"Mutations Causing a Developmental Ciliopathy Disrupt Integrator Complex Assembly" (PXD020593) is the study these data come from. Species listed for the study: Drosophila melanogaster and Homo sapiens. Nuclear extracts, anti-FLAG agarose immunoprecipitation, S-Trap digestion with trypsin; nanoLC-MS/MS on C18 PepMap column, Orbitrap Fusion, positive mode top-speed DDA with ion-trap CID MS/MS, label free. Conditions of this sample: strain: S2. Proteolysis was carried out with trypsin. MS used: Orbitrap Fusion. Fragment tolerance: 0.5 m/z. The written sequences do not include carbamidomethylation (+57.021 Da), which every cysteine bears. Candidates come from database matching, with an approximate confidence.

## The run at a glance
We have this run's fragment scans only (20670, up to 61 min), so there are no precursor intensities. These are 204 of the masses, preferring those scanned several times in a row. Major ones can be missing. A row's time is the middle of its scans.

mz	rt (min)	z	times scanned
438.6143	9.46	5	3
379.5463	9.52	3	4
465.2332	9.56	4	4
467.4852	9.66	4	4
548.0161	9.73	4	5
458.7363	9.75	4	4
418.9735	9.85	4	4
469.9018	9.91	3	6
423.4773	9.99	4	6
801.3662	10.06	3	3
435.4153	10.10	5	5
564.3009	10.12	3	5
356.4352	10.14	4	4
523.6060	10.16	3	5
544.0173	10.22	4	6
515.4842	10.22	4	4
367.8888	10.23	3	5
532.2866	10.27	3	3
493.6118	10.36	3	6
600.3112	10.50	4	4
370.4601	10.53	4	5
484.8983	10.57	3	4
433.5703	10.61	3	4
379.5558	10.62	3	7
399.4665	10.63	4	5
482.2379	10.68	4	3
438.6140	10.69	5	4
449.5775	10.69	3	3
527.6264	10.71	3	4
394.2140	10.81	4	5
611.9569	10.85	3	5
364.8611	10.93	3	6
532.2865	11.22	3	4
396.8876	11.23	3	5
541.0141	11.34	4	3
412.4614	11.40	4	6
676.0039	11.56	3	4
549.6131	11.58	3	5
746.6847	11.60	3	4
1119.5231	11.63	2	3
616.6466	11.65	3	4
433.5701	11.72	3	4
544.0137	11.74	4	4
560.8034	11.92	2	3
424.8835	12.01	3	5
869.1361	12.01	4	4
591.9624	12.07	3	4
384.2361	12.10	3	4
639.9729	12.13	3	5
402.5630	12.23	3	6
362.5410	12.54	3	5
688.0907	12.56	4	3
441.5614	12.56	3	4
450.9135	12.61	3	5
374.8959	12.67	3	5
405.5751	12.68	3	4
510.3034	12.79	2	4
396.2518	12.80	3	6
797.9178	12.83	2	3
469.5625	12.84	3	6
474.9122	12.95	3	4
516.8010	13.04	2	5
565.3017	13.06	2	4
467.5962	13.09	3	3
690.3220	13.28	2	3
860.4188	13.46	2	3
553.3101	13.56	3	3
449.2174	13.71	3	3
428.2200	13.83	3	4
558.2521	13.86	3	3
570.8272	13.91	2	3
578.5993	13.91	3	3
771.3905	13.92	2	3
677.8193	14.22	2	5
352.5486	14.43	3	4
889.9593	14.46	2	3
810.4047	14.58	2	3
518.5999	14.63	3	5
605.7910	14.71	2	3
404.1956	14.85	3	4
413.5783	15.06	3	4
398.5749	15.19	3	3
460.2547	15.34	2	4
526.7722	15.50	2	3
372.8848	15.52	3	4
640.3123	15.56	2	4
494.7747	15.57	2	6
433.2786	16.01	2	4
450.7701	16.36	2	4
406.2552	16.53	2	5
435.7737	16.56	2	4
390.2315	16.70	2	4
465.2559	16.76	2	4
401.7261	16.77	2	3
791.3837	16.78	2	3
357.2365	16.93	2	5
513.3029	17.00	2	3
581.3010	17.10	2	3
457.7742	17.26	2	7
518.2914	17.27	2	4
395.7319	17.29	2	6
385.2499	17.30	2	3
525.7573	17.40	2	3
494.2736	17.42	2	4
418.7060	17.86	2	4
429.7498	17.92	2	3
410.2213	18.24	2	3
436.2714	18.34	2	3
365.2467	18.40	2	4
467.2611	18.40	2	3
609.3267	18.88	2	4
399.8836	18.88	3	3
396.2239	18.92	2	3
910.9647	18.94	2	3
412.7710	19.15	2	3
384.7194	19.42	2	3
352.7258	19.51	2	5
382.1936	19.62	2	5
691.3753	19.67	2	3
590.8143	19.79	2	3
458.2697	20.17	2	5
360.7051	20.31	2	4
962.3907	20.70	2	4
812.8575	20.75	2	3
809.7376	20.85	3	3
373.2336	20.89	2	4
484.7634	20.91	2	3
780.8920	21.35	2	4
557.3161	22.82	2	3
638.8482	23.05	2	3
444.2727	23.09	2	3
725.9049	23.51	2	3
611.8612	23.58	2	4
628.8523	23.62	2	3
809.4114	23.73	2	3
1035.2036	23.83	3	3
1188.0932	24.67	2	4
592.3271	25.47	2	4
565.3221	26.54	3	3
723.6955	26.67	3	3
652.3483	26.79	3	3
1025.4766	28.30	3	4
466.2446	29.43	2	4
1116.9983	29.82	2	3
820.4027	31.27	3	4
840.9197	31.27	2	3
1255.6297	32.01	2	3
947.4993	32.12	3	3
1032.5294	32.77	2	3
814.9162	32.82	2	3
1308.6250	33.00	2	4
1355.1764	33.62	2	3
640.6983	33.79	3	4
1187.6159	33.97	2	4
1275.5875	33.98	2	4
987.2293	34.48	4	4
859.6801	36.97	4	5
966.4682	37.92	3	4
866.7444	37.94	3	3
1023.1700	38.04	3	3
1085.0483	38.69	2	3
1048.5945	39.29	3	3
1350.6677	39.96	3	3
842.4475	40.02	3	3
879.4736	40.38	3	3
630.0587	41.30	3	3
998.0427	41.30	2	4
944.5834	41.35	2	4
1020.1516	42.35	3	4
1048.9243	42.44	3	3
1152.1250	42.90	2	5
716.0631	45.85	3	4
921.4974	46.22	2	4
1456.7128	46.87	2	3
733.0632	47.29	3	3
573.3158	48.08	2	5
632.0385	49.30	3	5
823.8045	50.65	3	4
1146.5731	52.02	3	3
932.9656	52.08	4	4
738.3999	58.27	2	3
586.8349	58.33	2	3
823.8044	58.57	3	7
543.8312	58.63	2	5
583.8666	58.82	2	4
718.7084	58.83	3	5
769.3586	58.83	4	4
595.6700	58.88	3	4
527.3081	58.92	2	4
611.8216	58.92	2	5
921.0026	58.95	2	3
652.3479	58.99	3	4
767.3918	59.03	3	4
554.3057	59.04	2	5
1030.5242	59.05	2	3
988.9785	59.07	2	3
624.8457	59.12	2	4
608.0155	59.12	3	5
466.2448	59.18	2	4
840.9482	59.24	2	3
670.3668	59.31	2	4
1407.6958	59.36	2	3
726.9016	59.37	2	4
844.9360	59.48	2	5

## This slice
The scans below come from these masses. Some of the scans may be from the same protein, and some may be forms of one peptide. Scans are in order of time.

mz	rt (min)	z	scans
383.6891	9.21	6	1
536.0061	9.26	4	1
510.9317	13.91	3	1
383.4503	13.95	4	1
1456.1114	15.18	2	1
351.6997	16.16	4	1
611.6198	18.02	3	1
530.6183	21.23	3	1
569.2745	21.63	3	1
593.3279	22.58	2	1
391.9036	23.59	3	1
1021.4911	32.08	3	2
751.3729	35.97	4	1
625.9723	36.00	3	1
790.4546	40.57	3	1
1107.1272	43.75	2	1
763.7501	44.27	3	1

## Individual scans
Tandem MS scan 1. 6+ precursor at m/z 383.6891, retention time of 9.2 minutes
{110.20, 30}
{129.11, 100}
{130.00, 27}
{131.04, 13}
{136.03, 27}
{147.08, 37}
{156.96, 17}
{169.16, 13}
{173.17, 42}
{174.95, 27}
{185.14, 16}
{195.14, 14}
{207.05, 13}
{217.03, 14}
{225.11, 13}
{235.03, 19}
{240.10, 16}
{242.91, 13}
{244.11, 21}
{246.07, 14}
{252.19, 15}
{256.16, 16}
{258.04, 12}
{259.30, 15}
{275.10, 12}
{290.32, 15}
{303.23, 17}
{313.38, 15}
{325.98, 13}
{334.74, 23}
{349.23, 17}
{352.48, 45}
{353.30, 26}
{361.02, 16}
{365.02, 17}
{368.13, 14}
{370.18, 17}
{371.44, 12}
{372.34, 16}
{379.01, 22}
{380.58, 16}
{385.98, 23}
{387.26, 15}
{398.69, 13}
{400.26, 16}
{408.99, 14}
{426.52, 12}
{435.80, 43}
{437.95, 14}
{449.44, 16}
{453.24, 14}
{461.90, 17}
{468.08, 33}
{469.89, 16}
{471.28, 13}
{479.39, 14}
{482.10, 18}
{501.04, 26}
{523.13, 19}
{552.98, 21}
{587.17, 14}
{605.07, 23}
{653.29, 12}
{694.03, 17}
Candidates, best first:
1. RVPDHHQLDSDTTTHSHSVK [highly likely, 90%]
From: Toutatis, isoform E (tou, A8DYA3)
Peak identities: 129.11 = a1 or y1-H2O, 147.08 = y1, 246.07 = y2, 256.16 = b2, 303.23 = b5 2+, 435.80 = b7 2+, 468.08 = b4, 587.17 = b5-H2O, 605.07 = b5, 694.03 = y6

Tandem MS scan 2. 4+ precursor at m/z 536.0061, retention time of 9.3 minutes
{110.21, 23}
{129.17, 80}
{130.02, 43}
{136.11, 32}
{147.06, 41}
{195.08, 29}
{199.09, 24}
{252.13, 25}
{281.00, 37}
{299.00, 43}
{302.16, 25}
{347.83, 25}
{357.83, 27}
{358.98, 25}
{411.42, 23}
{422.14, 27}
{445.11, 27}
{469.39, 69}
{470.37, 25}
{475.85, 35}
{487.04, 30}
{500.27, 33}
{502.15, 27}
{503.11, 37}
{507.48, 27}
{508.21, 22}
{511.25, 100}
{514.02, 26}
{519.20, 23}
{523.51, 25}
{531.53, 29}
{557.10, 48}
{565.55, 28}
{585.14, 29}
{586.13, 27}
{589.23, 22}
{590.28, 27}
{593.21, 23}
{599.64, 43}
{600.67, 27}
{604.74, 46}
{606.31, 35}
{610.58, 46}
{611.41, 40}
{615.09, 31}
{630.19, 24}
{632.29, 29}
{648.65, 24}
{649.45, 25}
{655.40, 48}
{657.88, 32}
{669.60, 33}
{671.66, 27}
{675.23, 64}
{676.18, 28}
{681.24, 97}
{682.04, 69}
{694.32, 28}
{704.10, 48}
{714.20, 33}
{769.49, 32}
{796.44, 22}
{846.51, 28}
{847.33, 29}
Relative to scan 1, the neutral mass is about 156.10 Da lighter. Shared peaks include that scan's y1 and y6. Shifted by that mass, divided by the ion's charge: scan 1's b7 2+ to 357.83 (b6 2+ here).
Candidates, best first:
1. VPDHHQLDSDTTTHSHSVK [almost certain, 99%]
From: Toutatis, isoform E (tou, A8DYA3)
Peak identities: 110.21 = H immonium, 147.06 = y1, 347.83 = y6 2+, 357.83 = b6 2+, 531.53 = precursor-H2O 4+, 557.10 = y5 or y10 2+, 610.58 = y16 3+, 657.88 = y12 2+, 694.32 = y6, 714.20 = b6 or y13 2+, 847.33 = y15 2+

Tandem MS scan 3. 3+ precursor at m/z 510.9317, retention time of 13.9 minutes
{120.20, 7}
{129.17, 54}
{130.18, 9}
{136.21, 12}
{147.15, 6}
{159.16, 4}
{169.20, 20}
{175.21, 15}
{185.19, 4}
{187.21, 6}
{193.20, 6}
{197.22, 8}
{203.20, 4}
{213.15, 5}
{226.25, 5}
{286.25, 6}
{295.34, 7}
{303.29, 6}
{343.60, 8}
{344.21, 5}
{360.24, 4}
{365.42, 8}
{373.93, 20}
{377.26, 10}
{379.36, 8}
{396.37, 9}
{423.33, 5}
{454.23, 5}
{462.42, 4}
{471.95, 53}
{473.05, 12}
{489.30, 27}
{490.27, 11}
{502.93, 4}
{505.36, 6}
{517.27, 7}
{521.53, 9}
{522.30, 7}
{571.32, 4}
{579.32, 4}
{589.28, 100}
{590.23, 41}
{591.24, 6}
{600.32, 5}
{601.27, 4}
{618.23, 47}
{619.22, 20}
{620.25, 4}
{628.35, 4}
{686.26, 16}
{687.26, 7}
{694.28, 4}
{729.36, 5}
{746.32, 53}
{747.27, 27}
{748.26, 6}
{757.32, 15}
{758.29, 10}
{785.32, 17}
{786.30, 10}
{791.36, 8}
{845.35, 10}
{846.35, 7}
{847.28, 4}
Candidates, best first:
1. GYRPDPVKEWQR [almost certain, 99%]
From: DNA topoisomerase 2 (Top2, P15348)
Peak identities: 136.21 = Y immonium, 159.16 = W immonium, 175.21 = y1, 303.29 = y2, 343.60 = b6 2+, 373.93 = y5 2+, 377.26 = b3, 423.33 = y6 2+, 471.95 = y7 2+, 489.30 = y3, 490.27 = y3 iso1, 521.53 = b9 2+, 589.28 = b5, 590.23 = b5 iso1, 600.32 = y4-H2O, 618.23 = y4, 619.22 = y4 iso1, 686.26 = b6, 687.26 = b6 iso1, 746.32 = y5, 747.27 = y5 iso1, 785.32 = b7, 786.30 = b7 iso1, 845.35 = y6, 846.35 = y6 iso1

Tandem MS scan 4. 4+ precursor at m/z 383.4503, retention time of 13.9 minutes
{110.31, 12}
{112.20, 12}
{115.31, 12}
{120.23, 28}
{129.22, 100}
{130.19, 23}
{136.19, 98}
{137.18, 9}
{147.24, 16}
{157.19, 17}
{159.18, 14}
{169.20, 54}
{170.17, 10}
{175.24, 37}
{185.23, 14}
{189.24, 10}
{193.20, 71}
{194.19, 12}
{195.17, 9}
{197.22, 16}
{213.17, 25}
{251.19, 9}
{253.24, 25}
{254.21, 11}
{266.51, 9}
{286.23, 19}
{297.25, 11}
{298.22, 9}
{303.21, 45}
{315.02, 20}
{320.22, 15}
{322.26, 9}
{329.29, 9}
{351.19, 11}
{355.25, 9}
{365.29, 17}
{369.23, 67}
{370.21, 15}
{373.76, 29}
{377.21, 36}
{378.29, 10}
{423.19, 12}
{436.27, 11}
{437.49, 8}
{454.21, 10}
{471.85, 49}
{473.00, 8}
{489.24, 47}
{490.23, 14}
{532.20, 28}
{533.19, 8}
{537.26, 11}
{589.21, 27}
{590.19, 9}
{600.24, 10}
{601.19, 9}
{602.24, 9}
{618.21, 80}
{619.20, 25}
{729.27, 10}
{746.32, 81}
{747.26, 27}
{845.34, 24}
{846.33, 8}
Same neutral mass as scan 3, in a different charge state and at about the same time. Shared peaks include that scan's y1, y2, y3, y4, y5, y6, y6 2+ and y7 2+.
Candidates, best first:
1. GYRPDPVKEWQR [almost certain, 99%]
From: DNA topoisomerase 2 (Top2, P15348)
Peak identities: 136.19 = Y immonium, 159.18 = W immonium, 175.24 = y1, 189.24 = b3 2+, 193.20 = a2, 303.21 = y2, 377.21 = b3, 378.29 = b3 iso1, 423.19 = y6 2+, 471.85 = y7 2+, 489.24 = y3, 490.23 = y3 iso1, 589.21 = b5, 590.19 = b5 iso1, 600.24 = y4-H2O, 618.21 = y4, 619.20 = y4 iso1, 746.32 = y5, 747.26 = y5 iso1, 845.34 = y6, 846.33 = y6 iso1

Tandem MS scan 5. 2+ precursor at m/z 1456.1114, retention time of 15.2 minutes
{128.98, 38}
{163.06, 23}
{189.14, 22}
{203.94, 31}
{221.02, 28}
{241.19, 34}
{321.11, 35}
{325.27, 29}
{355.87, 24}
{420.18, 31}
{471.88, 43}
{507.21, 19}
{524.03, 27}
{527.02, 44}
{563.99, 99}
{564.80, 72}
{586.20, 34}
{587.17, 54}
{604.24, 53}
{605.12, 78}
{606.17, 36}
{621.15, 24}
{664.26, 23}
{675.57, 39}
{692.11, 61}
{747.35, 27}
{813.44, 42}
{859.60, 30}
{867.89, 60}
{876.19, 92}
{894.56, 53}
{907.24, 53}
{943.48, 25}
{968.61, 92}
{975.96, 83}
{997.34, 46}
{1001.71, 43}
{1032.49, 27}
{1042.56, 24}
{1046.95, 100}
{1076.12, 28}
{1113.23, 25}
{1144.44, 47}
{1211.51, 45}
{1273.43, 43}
Candidates, best first:
1. IKM[Oxidation]EDAEQADEEDEEEEEAAPSVSSK [highly likely, 90%]
From: DNA topoisomerase 2 (Top2, P15348)
Peak identities: 128.98 = y1-H2O, 321.11 = y3, 420.18 = y4, 507.21 = y5, 604.24 = y6, 943.48 = b8-H2O, 975.96 = y18 2+, 1032.49 = b9

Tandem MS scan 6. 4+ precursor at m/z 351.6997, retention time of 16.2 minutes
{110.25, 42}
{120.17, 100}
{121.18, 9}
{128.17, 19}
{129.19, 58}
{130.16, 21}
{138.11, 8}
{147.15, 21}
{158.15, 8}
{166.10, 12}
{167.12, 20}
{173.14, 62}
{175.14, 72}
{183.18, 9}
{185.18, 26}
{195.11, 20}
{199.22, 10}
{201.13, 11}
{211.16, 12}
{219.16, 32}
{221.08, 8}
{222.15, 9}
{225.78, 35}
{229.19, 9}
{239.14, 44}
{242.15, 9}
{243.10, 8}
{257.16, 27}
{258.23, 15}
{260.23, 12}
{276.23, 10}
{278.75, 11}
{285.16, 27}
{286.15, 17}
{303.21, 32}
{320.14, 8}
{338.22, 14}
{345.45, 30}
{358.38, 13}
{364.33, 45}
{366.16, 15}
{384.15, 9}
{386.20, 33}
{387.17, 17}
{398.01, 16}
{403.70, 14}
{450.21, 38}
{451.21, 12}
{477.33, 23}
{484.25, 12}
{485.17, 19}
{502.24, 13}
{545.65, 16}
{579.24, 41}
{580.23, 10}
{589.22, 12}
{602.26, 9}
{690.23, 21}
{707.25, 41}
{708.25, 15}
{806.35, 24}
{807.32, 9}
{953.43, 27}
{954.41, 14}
Candidates, best first:
1. LVTHFVQEFKR [almost certain, 99%]
From: Heat shock 70 kDa protein cognate 4 (Hsc70-4, P11147)
Peak identities: 120.17 = F immonium, 175.14 = y1, 185.18 = a2, 195.11 = b2-H2O, 285.16 = y2-H2O, 303.21 = y2, 364.33 = y8 3+, 403.70 = y6 2+, 450.21 = y3, 477.33 = y7 2+, 545.65 = y8 2+, 579.24 = y4, 580.23 = y4 iso1, 707.25 = y5, 708.25 = y5 iso1, 806.35 = y6, 807.32 = y6 iso1, 953.43 = y7

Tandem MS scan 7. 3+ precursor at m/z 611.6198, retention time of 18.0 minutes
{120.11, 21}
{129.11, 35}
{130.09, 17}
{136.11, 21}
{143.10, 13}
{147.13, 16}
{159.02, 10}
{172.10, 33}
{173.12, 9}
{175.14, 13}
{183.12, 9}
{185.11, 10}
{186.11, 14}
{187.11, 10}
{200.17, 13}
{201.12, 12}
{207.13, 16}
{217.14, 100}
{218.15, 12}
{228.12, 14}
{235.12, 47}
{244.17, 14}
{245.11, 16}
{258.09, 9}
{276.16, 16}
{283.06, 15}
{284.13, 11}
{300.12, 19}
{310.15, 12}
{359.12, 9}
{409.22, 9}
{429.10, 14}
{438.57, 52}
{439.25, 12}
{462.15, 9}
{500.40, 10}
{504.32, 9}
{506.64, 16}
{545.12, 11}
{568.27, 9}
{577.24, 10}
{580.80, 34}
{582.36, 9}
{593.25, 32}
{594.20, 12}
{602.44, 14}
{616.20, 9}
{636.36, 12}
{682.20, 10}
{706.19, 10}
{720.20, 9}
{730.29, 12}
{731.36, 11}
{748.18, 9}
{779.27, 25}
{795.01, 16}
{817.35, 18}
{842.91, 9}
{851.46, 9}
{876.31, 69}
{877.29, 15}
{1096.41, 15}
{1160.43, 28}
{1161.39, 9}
Candidates, best first:
1. MINGQEPSVM[Oxidation]HPWYK [almost certain, 99%]
From: DNA topoisomerase 2 (Top2, P15348)
Peak identities: 129.11 = y1-H2O, 136.11 = Y immonium, 147.13 = y1, 159.02 = W immonium, 217.14 = a2, 245.11 = b2, 310.15 = y2, 359.12 = b3, 429.10 = b8 2+, 439.25 = y6 2+, 580.80 = y9 2+, 593.25 = y4, 594.20 = y4 iso1, 730.29 = y5, 795.01 = y13 2+, 851.46 = y14 2+, 1160.43 = y9, 1161.39 = y9 iso1

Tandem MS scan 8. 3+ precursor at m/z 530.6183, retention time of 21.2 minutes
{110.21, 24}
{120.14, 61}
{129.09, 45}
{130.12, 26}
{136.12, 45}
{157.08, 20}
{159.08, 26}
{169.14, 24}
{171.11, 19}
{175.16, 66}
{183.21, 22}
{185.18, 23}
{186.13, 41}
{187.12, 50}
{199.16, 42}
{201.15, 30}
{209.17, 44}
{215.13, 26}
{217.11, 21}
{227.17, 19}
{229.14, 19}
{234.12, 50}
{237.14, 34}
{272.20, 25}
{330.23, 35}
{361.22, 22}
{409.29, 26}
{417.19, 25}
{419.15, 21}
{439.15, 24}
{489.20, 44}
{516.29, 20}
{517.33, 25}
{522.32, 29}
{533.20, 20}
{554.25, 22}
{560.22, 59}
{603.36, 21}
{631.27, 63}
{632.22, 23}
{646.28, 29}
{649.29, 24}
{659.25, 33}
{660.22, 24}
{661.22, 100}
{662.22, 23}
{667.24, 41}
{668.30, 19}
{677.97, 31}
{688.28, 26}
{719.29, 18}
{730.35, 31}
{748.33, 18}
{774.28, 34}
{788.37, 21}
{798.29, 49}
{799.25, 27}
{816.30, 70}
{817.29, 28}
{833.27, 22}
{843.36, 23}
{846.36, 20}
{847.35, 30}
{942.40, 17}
Candidates, best first:
1. RDFLVGQLTAQADR [almost certain, 99%]
From: DNA topoisomerase 2 (Top2, P15348)
Peak identities: 120.14 = F immonium, 129.09 = a1, 157.08 = y1-H2O, 175.16 = y1, 361.22 = y3, 419.15 = b3, 489.20 = y4, 560.22 = y5, 631.27 = b5, 632.22 = b5 iso1, 661.22 = y6, 662.22 = y6 iso1, 688.28 = b6, 774.28 = y7, 816.30 = b7, 817.29 = b7 iso1, 942.40 = y9-NH3

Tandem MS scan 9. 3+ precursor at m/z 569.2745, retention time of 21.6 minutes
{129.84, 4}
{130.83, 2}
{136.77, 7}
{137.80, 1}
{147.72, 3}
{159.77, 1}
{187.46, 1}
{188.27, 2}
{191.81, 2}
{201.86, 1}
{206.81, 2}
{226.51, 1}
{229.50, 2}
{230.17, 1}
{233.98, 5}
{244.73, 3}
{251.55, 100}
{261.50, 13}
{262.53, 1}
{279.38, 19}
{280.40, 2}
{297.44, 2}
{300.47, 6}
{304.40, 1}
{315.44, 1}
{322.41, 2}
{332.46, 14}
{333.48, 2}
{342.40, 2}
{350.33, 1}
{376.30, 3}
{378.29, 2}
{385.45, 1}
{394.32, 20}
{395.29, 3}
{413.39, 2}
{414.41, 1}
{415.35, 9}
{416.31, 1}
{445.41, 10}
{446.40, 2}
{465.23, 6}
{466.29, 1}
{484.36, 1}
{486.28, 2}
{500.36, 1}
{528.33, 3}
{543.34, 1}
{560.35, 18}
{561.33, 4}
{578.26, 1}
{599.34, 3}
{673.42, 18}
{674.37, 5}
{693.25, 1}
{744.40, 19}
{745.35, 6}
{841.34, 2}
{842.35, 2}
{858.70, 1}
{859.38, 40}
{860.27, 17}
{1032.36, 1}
Candidates, best first:
1. LSLMLDEGSSCPTPAK [less likely, 25%]
2. EERAGSDDSEVARQR isolated at M+1 [less likely, 10%]
From: Heat shock factor protein 4 (HSF4, Q9ULV5, Homo sapiens), if the peptide is right
Peak identities for the first candidate: 415.35 = y8-H2O 2+, 445.41 = b4, 446.40 = b4 iso1, 673.42 = y6 or b6, 744.40 = y14-H2O 2+, 859.38 = b8, 860.27 = b8 iso1

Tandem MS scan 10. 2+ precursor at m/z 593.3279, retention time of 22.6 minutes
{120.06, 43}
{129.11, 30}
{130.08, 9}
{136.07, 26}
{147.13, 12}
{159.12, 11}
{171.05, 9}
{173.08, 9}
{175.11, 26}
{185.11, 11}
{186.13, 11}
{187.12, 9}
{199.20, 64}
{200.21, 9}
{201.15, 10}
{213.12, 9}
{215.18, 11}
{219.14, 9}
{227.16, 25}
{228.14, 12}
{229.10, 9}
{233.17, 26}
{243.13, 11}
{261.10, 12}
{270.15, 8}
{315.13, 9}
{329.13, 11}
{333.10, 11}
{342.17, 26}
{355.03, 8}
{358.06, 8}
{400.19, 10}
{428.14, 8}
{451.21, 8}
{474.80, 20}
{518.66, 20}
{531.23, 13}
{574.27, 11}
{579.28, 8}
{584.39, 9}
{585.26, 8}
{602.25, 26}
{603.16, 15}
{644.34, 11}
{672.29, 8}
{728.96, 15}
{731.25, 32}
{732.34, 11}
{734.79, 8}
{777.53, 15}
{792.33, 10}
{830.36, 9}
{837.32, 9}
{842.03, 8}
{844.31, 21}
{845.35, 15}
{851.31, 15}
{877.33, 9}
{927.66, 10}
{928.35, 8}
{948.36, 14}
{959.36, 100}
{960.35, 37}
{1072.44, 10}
Candidates, best first:
1. IIDLEANIER [almost certain, 99%]
From: Toutatis, isoform E (tou, A8DYA3)
Peak identities: 175.11 = y1, 199.20 = a2, 227.16 = b2, 342.17 = b3, 400.19 = y3-NH3, 531.23 = y4, 602.25 = y5, 731.25 = y6, 732.34 = y6 iso1, 844.31 = y7, 845.35 = y7 iso1, 959.36 = y8, 960.35 = y8 iso1, 1072.44 = y9

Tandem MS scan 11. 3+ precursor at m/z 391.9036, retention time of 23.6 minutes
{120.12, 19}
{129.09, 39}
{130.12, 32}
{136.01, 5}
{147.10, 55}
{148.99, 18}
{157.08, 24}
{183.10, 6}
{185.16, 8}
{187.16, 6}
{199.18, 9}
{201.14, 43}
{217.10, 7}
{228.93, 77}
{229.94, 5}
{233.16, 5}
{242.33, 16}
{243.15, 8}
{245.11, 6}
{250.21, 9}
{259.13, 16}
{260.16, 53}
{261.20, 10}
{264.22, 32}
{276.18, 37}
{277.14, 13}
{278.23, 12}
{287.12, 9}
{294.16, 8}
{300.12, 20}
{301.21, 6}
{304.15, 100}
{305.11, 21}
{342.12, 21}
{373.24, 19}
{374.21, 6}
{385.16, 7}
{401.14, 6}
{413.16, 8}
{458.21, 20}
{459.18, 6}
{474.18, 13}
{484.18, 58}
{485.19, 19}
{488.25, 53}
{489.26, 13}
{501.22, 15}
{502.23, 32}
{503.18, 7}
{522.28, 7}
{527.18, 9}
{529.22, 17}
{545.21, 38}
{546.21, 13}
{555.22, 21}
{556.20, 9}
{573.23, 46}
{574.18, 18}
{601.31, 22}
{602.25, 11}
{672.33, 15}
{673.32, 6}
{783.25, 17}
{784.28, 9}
Candidates, best first:
1. RFPTAIDILK [almost certain, 99%]
From: DNA topoisomerase 2 (Top2, P15348)
Peak identities: 120.12 = F immonium, 129.09 = a1 or y1-H2O, 147.10 = y1, 187.16 = y3 2+, 201.14 = b3 2+, 260.16 = y2, 276.18 = a2, 287.12 = b5 2+ or b2-NH3, 304.15 = b2, 373.24 = y3, 374.21 = y3 iso1, 458.21 = b8 2+, 484.18 = b4-H2O, 488.25 = y4, 489.26 = y4 iso1, 502.23 = b4, 503.18 = b4 iso1, 573.23 = b5, 574.18 = b5 iso1, 601.31 = y5, 602.25 = y5 iso1, 672.33 = y6, 673.32 = y6 iso1

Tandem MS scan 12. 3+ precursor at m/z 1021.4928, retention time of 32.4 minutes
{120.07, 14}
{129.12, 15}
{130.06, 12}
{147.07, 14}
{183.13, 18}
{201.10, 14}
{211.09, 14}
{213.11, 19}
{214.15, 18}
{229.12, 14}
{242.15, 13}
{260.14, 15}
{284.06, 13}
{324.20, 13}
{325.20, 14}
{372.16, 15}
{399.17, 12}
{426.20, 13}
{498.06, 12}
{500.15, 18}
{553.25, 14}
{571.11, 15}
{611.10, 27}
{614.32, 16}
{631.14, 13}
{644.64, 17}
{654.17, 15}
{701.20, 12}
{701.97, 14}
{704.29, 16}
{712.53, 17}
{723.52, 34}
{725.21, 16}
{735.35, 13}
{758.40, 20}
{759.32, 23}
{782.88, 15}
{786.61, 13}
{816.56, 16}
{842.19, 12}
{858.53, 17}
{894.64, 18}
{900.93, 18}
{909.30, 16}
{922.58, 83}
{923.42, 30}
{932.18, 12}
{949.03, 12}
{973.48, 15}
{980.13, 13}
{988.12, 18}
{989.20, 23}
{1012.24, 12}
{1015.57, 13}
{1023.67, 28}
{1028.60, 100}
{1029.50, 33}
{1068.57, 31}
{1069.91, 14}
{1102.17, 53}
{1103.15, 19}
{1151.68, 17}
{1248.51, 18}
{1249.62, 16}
Candidates, best first:
1. SMGGGAGAGDVFPDPDGEPVEFKITEEIIK [highly likely, 90%]
From: DNA topoisomerase 2 (Top2, P15348)
Peak identities: 120.07 = F immonium, 129.12 = y1-H2O, 147.07 = y1, 201.10 = b2-H2O, 242.15 = y2-H2O, 260.14 = y2, 372.16 = b5-H2O, 500.15 = b7-H2O, 614.32 = y5-NH3, 723.52 = y12 2+, 816.56 = y14 2+, 922.58 = y16 2+, 949.03 = y28 3+, 973.48 = y8, 980.13 = y17 2+, 1015.57 = precursor-H2O 3+, 1028.60 = y18 2+, 1102.17 = y19 2+, 1151.68 = y20 2+

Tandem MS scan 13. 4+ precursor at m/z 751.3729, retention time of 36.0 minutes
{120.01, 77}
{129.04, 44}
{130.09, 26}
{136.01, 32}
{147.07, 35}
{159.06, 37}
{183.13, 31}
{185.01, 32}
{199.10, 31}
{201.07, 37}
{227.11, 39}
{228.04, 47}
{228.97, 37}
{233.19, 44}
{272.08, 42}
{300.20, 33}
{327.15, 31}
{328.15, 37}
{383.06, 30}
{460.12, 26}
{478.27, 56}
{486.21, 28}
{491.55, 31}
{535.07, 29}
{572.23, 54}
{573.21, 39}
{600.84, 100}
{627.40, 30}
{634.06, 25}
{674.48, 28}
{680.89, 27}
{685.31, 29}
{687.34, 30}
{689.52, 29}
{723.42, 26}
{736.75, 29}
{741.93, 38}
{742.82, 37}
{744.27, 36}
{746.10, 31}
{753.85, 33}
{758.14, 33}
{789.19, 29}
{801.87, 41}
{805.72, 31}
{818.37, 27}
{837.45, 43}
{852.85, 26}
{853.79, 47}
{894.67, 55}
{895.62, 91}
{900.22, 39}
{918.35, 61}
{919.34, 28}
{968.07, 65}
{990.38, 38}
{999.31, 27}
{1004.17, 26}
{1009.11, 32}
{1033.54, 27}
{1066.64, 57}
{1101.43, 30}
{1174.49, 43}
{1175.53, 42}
Candidates, best first:
1. TPEMLWLDDLDALESKLNEVEEKER [almost certain, 99%]
From: DNA topoisomerase 2 (Top2, P15348)
Peak identities: 159.06 = W immonium, 199.10 = b2, 300.20 = a3, 328.15 = b3, 460.12 = y7 2+, 535.07 = y13 3+, 572.23 = b5, 680.89 = y11 2+, 789.19 = y6, 801.87 = y13 2+, 837.45 = y14 2+, 918.35 = y7, 919.34 = y7 iso1, 968.07 = y24 3+, 1009.11 = y17 2+, 1066.64 = y18 2+, 1101.43 = b9

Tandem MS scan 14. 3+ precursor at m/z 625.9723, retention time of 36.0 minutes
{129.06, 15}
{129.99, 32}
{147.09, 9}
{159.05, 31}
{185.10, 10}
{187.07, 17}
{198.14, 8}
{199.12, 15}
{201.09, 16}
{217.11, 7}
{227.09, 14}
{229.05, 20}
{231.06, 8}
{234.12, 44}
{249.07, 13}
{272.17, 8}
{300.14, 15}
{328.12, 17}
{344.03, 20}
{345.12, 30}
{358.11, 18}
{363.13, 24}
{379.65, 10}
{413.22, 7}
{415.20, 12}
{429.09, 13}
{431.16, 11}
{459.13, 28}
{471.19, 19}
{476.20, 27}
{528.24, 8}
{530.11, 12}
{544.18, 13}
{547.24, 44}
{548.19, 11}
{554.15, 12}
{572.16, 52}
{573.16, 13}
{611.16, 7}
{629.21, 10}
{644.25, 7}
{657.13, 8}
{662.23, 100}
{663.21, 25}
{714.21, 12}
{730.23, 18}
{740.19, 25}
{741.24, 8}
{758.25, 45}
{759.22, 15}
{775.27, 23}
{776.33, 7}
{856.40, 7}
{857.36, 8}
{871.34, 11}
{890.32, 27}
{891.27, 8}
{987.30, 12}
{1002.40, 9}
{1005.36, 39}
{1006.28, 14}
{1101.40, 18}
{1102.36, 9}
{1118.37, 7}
Compared with scan 13, the neutral mass is about 1126.57 Da lighter. Shared peaks include that scan's b2, b3, b5 and b9.
Candidates, best first:
1. TPEMLWLDDLDALESK [almost certain, 99%]
From: DNA topoisomerase 2 (Top2, P15348)
Peak identities: 129.06 = y1-H2O, 129.99 = y1-NH3, 147.09 = y1, 159.05 = W immonium, 199.12 = b2, 217.11 = y2-NH3, 234.12 = y2, 300.14 = a3, 328.12 = b3, 345.12 = y3-H2O, 363.13 = y3, 459.13 = b4, 476.20 = y4, 544.18 = a5, 547.24 = y5, 548.19 = y5 iso1, 554.15 = b5-H2O, 572.16 = b5, 573.16 = b5 iso1, 662.23 = y6, 663.21 = y6 iso1, 730.23 = a6, 740.19 = b6-H2O, 741.24 = b6-H2O iso1, 758.25 = b6, 759.22 = b6 iso1, 775.27 = y7 or y13 2+, 856.40 = b15-H2O 2+, 871.34 = b7, 890.32 = y8, 891.27 = y8 iso1, 1005.36 = y9, 1006.28 = y9 iso1, 1101.40 = b9, 1102.36 = b9 iso1, 1118.37 = y10

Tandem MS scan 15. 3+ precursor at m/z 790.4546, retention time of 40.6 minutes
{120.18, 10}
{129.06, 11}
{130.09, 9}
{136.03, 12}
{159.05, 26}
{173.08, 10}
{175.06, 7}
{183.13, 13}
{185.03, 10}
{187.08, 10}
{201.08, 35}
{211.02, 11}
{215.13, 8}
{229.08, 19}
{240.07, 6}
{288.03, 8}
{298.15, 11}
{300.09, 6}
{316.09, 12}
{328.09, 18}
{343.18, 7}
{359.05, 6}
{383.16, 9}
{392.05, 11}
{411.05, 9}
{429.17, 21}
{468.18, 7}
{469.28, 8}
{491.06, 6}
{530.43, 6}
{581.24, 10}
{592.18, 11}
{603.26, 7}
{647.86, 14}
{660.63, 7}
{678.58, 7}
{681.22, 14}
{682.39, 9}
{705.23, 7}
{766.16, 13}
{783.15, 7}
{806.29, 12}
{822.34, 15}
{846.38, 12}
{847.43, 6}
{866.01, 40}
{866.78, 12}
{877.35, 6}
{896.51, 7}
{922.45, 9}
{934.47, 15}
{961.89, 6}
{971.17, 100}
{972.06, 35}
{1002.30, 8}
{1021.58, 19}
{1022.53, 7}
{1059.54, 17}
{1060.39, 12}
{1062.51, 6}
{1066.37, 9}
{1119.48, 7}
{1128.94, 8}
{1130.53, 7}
Candidates, best first:
1. LDVTPLSLGIETAGGVMSVLIKR [almost certain, 99%]
From: Heat shock 70 kDa protein cognate 4 (Hsc70-4, P11147)
Peak identities: 175.06 = y1, 201.08 = a2, 211.02 = b2-H2O, 229.08 = b2, 300.09 = a3, 328.09 = b3, 429.17 = b4, 530.43 = y10 2+, 681.22 = y13 2+ or y20 3+, 766.16 = y15 2+, 822.34 = y16 2+ or b8-NH3, 846.38 = y7, 847.43 = y7 iso1, 866.01 = y17 2+, 896.51 = b9, 922.45 = y18 2+, 971.17 = y19 2+, 1021.58 = y20 2+, 1059.54 = y10, 1060.39 = y10 iso1, 1130.53 = y11

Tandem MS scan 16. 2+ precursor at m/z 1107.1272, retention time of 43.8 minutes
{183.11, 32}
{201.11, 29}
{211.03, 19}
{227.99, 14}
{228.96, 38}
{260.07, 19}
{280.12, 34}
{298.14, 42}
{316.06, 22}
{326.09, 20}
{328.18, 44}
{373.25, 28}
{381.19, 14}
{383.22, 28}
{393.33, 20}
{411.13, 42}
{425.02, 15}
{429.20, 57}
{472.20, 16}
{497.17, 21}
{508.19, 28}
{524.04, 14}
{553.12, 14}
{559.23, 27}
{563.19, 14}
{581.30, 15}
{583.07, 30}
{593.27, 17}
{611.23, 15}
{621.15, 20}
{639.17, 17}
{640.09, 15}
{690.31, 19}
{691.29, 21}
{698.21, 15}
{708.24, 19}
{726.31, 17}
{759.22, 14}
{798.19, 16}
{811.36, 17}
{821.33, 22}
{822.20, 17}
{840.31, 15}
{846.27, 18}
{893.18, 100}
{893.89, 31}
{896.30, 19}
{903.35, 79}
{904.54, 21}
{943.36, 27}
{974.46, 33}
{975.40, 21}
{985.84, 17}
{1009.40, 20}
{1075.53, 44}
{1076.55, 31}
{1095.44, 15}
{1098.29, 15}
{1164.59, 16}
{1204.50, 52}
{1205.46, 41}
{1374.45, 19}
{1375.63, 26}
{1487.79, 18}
Against scan 15, the neutral mass is about 156.10 Da lighter. Recurring here: scan 15's b2, b3, b4 and b9. Moved by the same mass, divided by the ion's charge: that scan's y7 to 690.31 (y6 here), y10 to 903.35 (y9 here), y11 to 974.46 (y10 here), y19 2+ to 893.18 (y18 2+ here), y20 2+ to 943.36 (y19 2+ here).
Candidates, best first:
1. LDVTPLSLGIETAGGVMSVLIK [almost certain, 99%]
From: Heat shock 70 kDa protein cognate 4 (Hsc70-4, P11147)
Peak identities: 201.11 = a2, 211.03 = b2-H2O, 228.96 = b2, 260.07 = y2, 328.18 = b3, 373.25 = y3, 411.13 = b4-H2O, 429.20 = b4, 472.20 = y4, 508.19 = b5-H2O, 559.23 = y5, 611.23 = a6, 621.15 = b6-H2O, 639.17 = b6, 690.31 = y6, 698.21 = a7, 708.24 = b7-H2O, 726.31 = b7, 811.36 = a8, 821.33 = b8-H2O, 846.27 = y8, 893.18 = y18 2+, 896.30 = b9, 903.35 = y9, 904.54 = y9 iso1, 943.36 = y19 2+, 974.46 = y10, 975.40 = y10 iso1, 1009.40 = b10, 1075.53 = y11, 1076.55 = y11 iso1, 1098.29 = precursor-H2O 2+, 1204.50 = y12, 1205.46 = y12 iso1, 1374.45 = y14, 1487.79 = y15

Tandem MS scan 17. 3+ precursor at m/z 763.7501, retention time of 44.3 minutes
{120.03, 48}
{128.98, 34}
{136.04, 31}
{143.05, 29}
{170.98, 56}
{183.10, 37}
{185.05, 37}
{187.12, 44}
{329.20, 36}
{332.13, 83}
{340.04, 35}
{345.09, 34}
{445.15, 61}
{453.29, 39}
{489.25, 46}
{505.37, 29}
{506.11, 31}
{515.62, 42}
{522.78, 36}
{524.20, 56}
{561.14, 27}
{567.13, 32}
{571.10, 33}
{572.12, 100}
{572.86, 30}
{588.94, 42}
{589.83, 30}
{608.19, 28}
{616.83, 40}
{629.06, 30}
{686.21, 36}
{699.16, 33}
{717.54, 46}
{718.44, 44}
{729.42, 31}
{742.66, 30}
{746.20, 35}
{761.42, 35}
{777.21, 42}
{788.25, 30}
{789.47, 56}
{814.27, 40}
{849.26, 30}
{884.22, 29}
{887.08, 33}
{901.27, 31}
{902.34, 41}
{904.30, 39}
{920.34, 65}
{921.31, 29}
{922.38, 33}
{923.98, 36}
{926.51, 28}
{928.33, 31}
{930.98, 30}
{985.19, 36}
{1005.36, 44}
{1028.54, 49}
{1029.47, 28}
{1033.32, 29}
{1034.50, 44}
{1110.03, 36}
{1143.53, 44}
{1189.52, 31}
Candidates, best first:
1. TPIFLTDIQNLLMCALIGQK [almost certain, 99%]
From: LD29573p (Rexo5, Q9VRX7)
Peak identities: 120.03 = F immonium, 128.98 = y1-H2O, 170.98 = a2, 332.13 = y3, 445.15 = y4, 572.12 = b10 2+ or b5, 629.06 = b11 2+, 788.25 = b7, 789.47 = y7, 902.34 = y8-H2O, 920.34 = y8, 921.31 = y8 iso1, 1033.32 = y9, 1143.53 = b10

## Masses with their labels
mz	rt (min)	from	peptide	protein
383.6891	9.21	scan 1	RVPDHHQLDSDTTTHSHSVK	tou
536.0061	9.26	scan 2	VPDHHQLDSDTTTHSHSVK	tou
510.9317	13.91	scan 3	GYRPDPVKEWQR	Top2
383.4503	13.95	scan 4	GYRPDPVKEWQR	Top2
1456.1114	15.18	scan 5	IKM[Oxidation]EDAEQADEEDEEEEEAAPSVSSK	Top2
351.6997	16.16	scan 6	LVTHFVQEFKR	Hsc70-4
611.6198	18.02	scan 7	MINGQEPSVM[Oxidation]HPWYK	Top2
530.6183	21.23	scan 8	RDFLVGQLTAQADR	Top2
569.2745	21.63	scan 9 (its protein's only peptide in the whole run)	LSLMLDEGSSCPTPAK (only a guess)	HSF4, if the peptide is right (rests on one peptide)
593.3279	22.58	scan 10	IIDLEANIER	tou
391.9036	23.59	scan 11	RFPTAIDILK	Top2
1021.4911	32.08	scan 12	SMGGGAGAGDVFPDPDGEPVEFKITEEIIK	Top2
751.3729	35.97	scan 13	TPEMLWLDDLDALESKLNEVEEKER	Top2
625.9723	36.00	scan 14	TPEMLWLDDLDALESK	Top2
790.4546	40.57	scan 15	LDVTPLSLGIETAGGVMSVLIKR	Hsc70-4
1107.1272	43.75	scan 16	LDVTPLSLGIETAGGVMSVLIK	Hsc70-4
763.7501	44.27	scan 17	TPIFLTDIQNLLMCALIGQK	Rexo5

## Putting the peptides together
- Scans 1, 2 and 10: 3 peptides of Toutatis, isoform E (tou, A8DYA3). These scans cover residues 1375-1394 and 2322-2331 of its 3131 residues.
- Scans 3, 4, 5, 7, 8, 11, 12, 13 and 14: 8 peptides of DNA topoisomerase 2 (Top2, P15348). These scans cover residues 859-873, 993-1002, 1016-1029, 1063-1074, 1076-1101, 1160-1184 and 1213-1242 of its 1447 residues.
- Scans 6, 15 and 16: 3 peptides of Heat shock 70 kDa protein cognate 4 (Hsc70-4, P11147). These scans cover residues 237-247 and 394-416 of its 651 residues.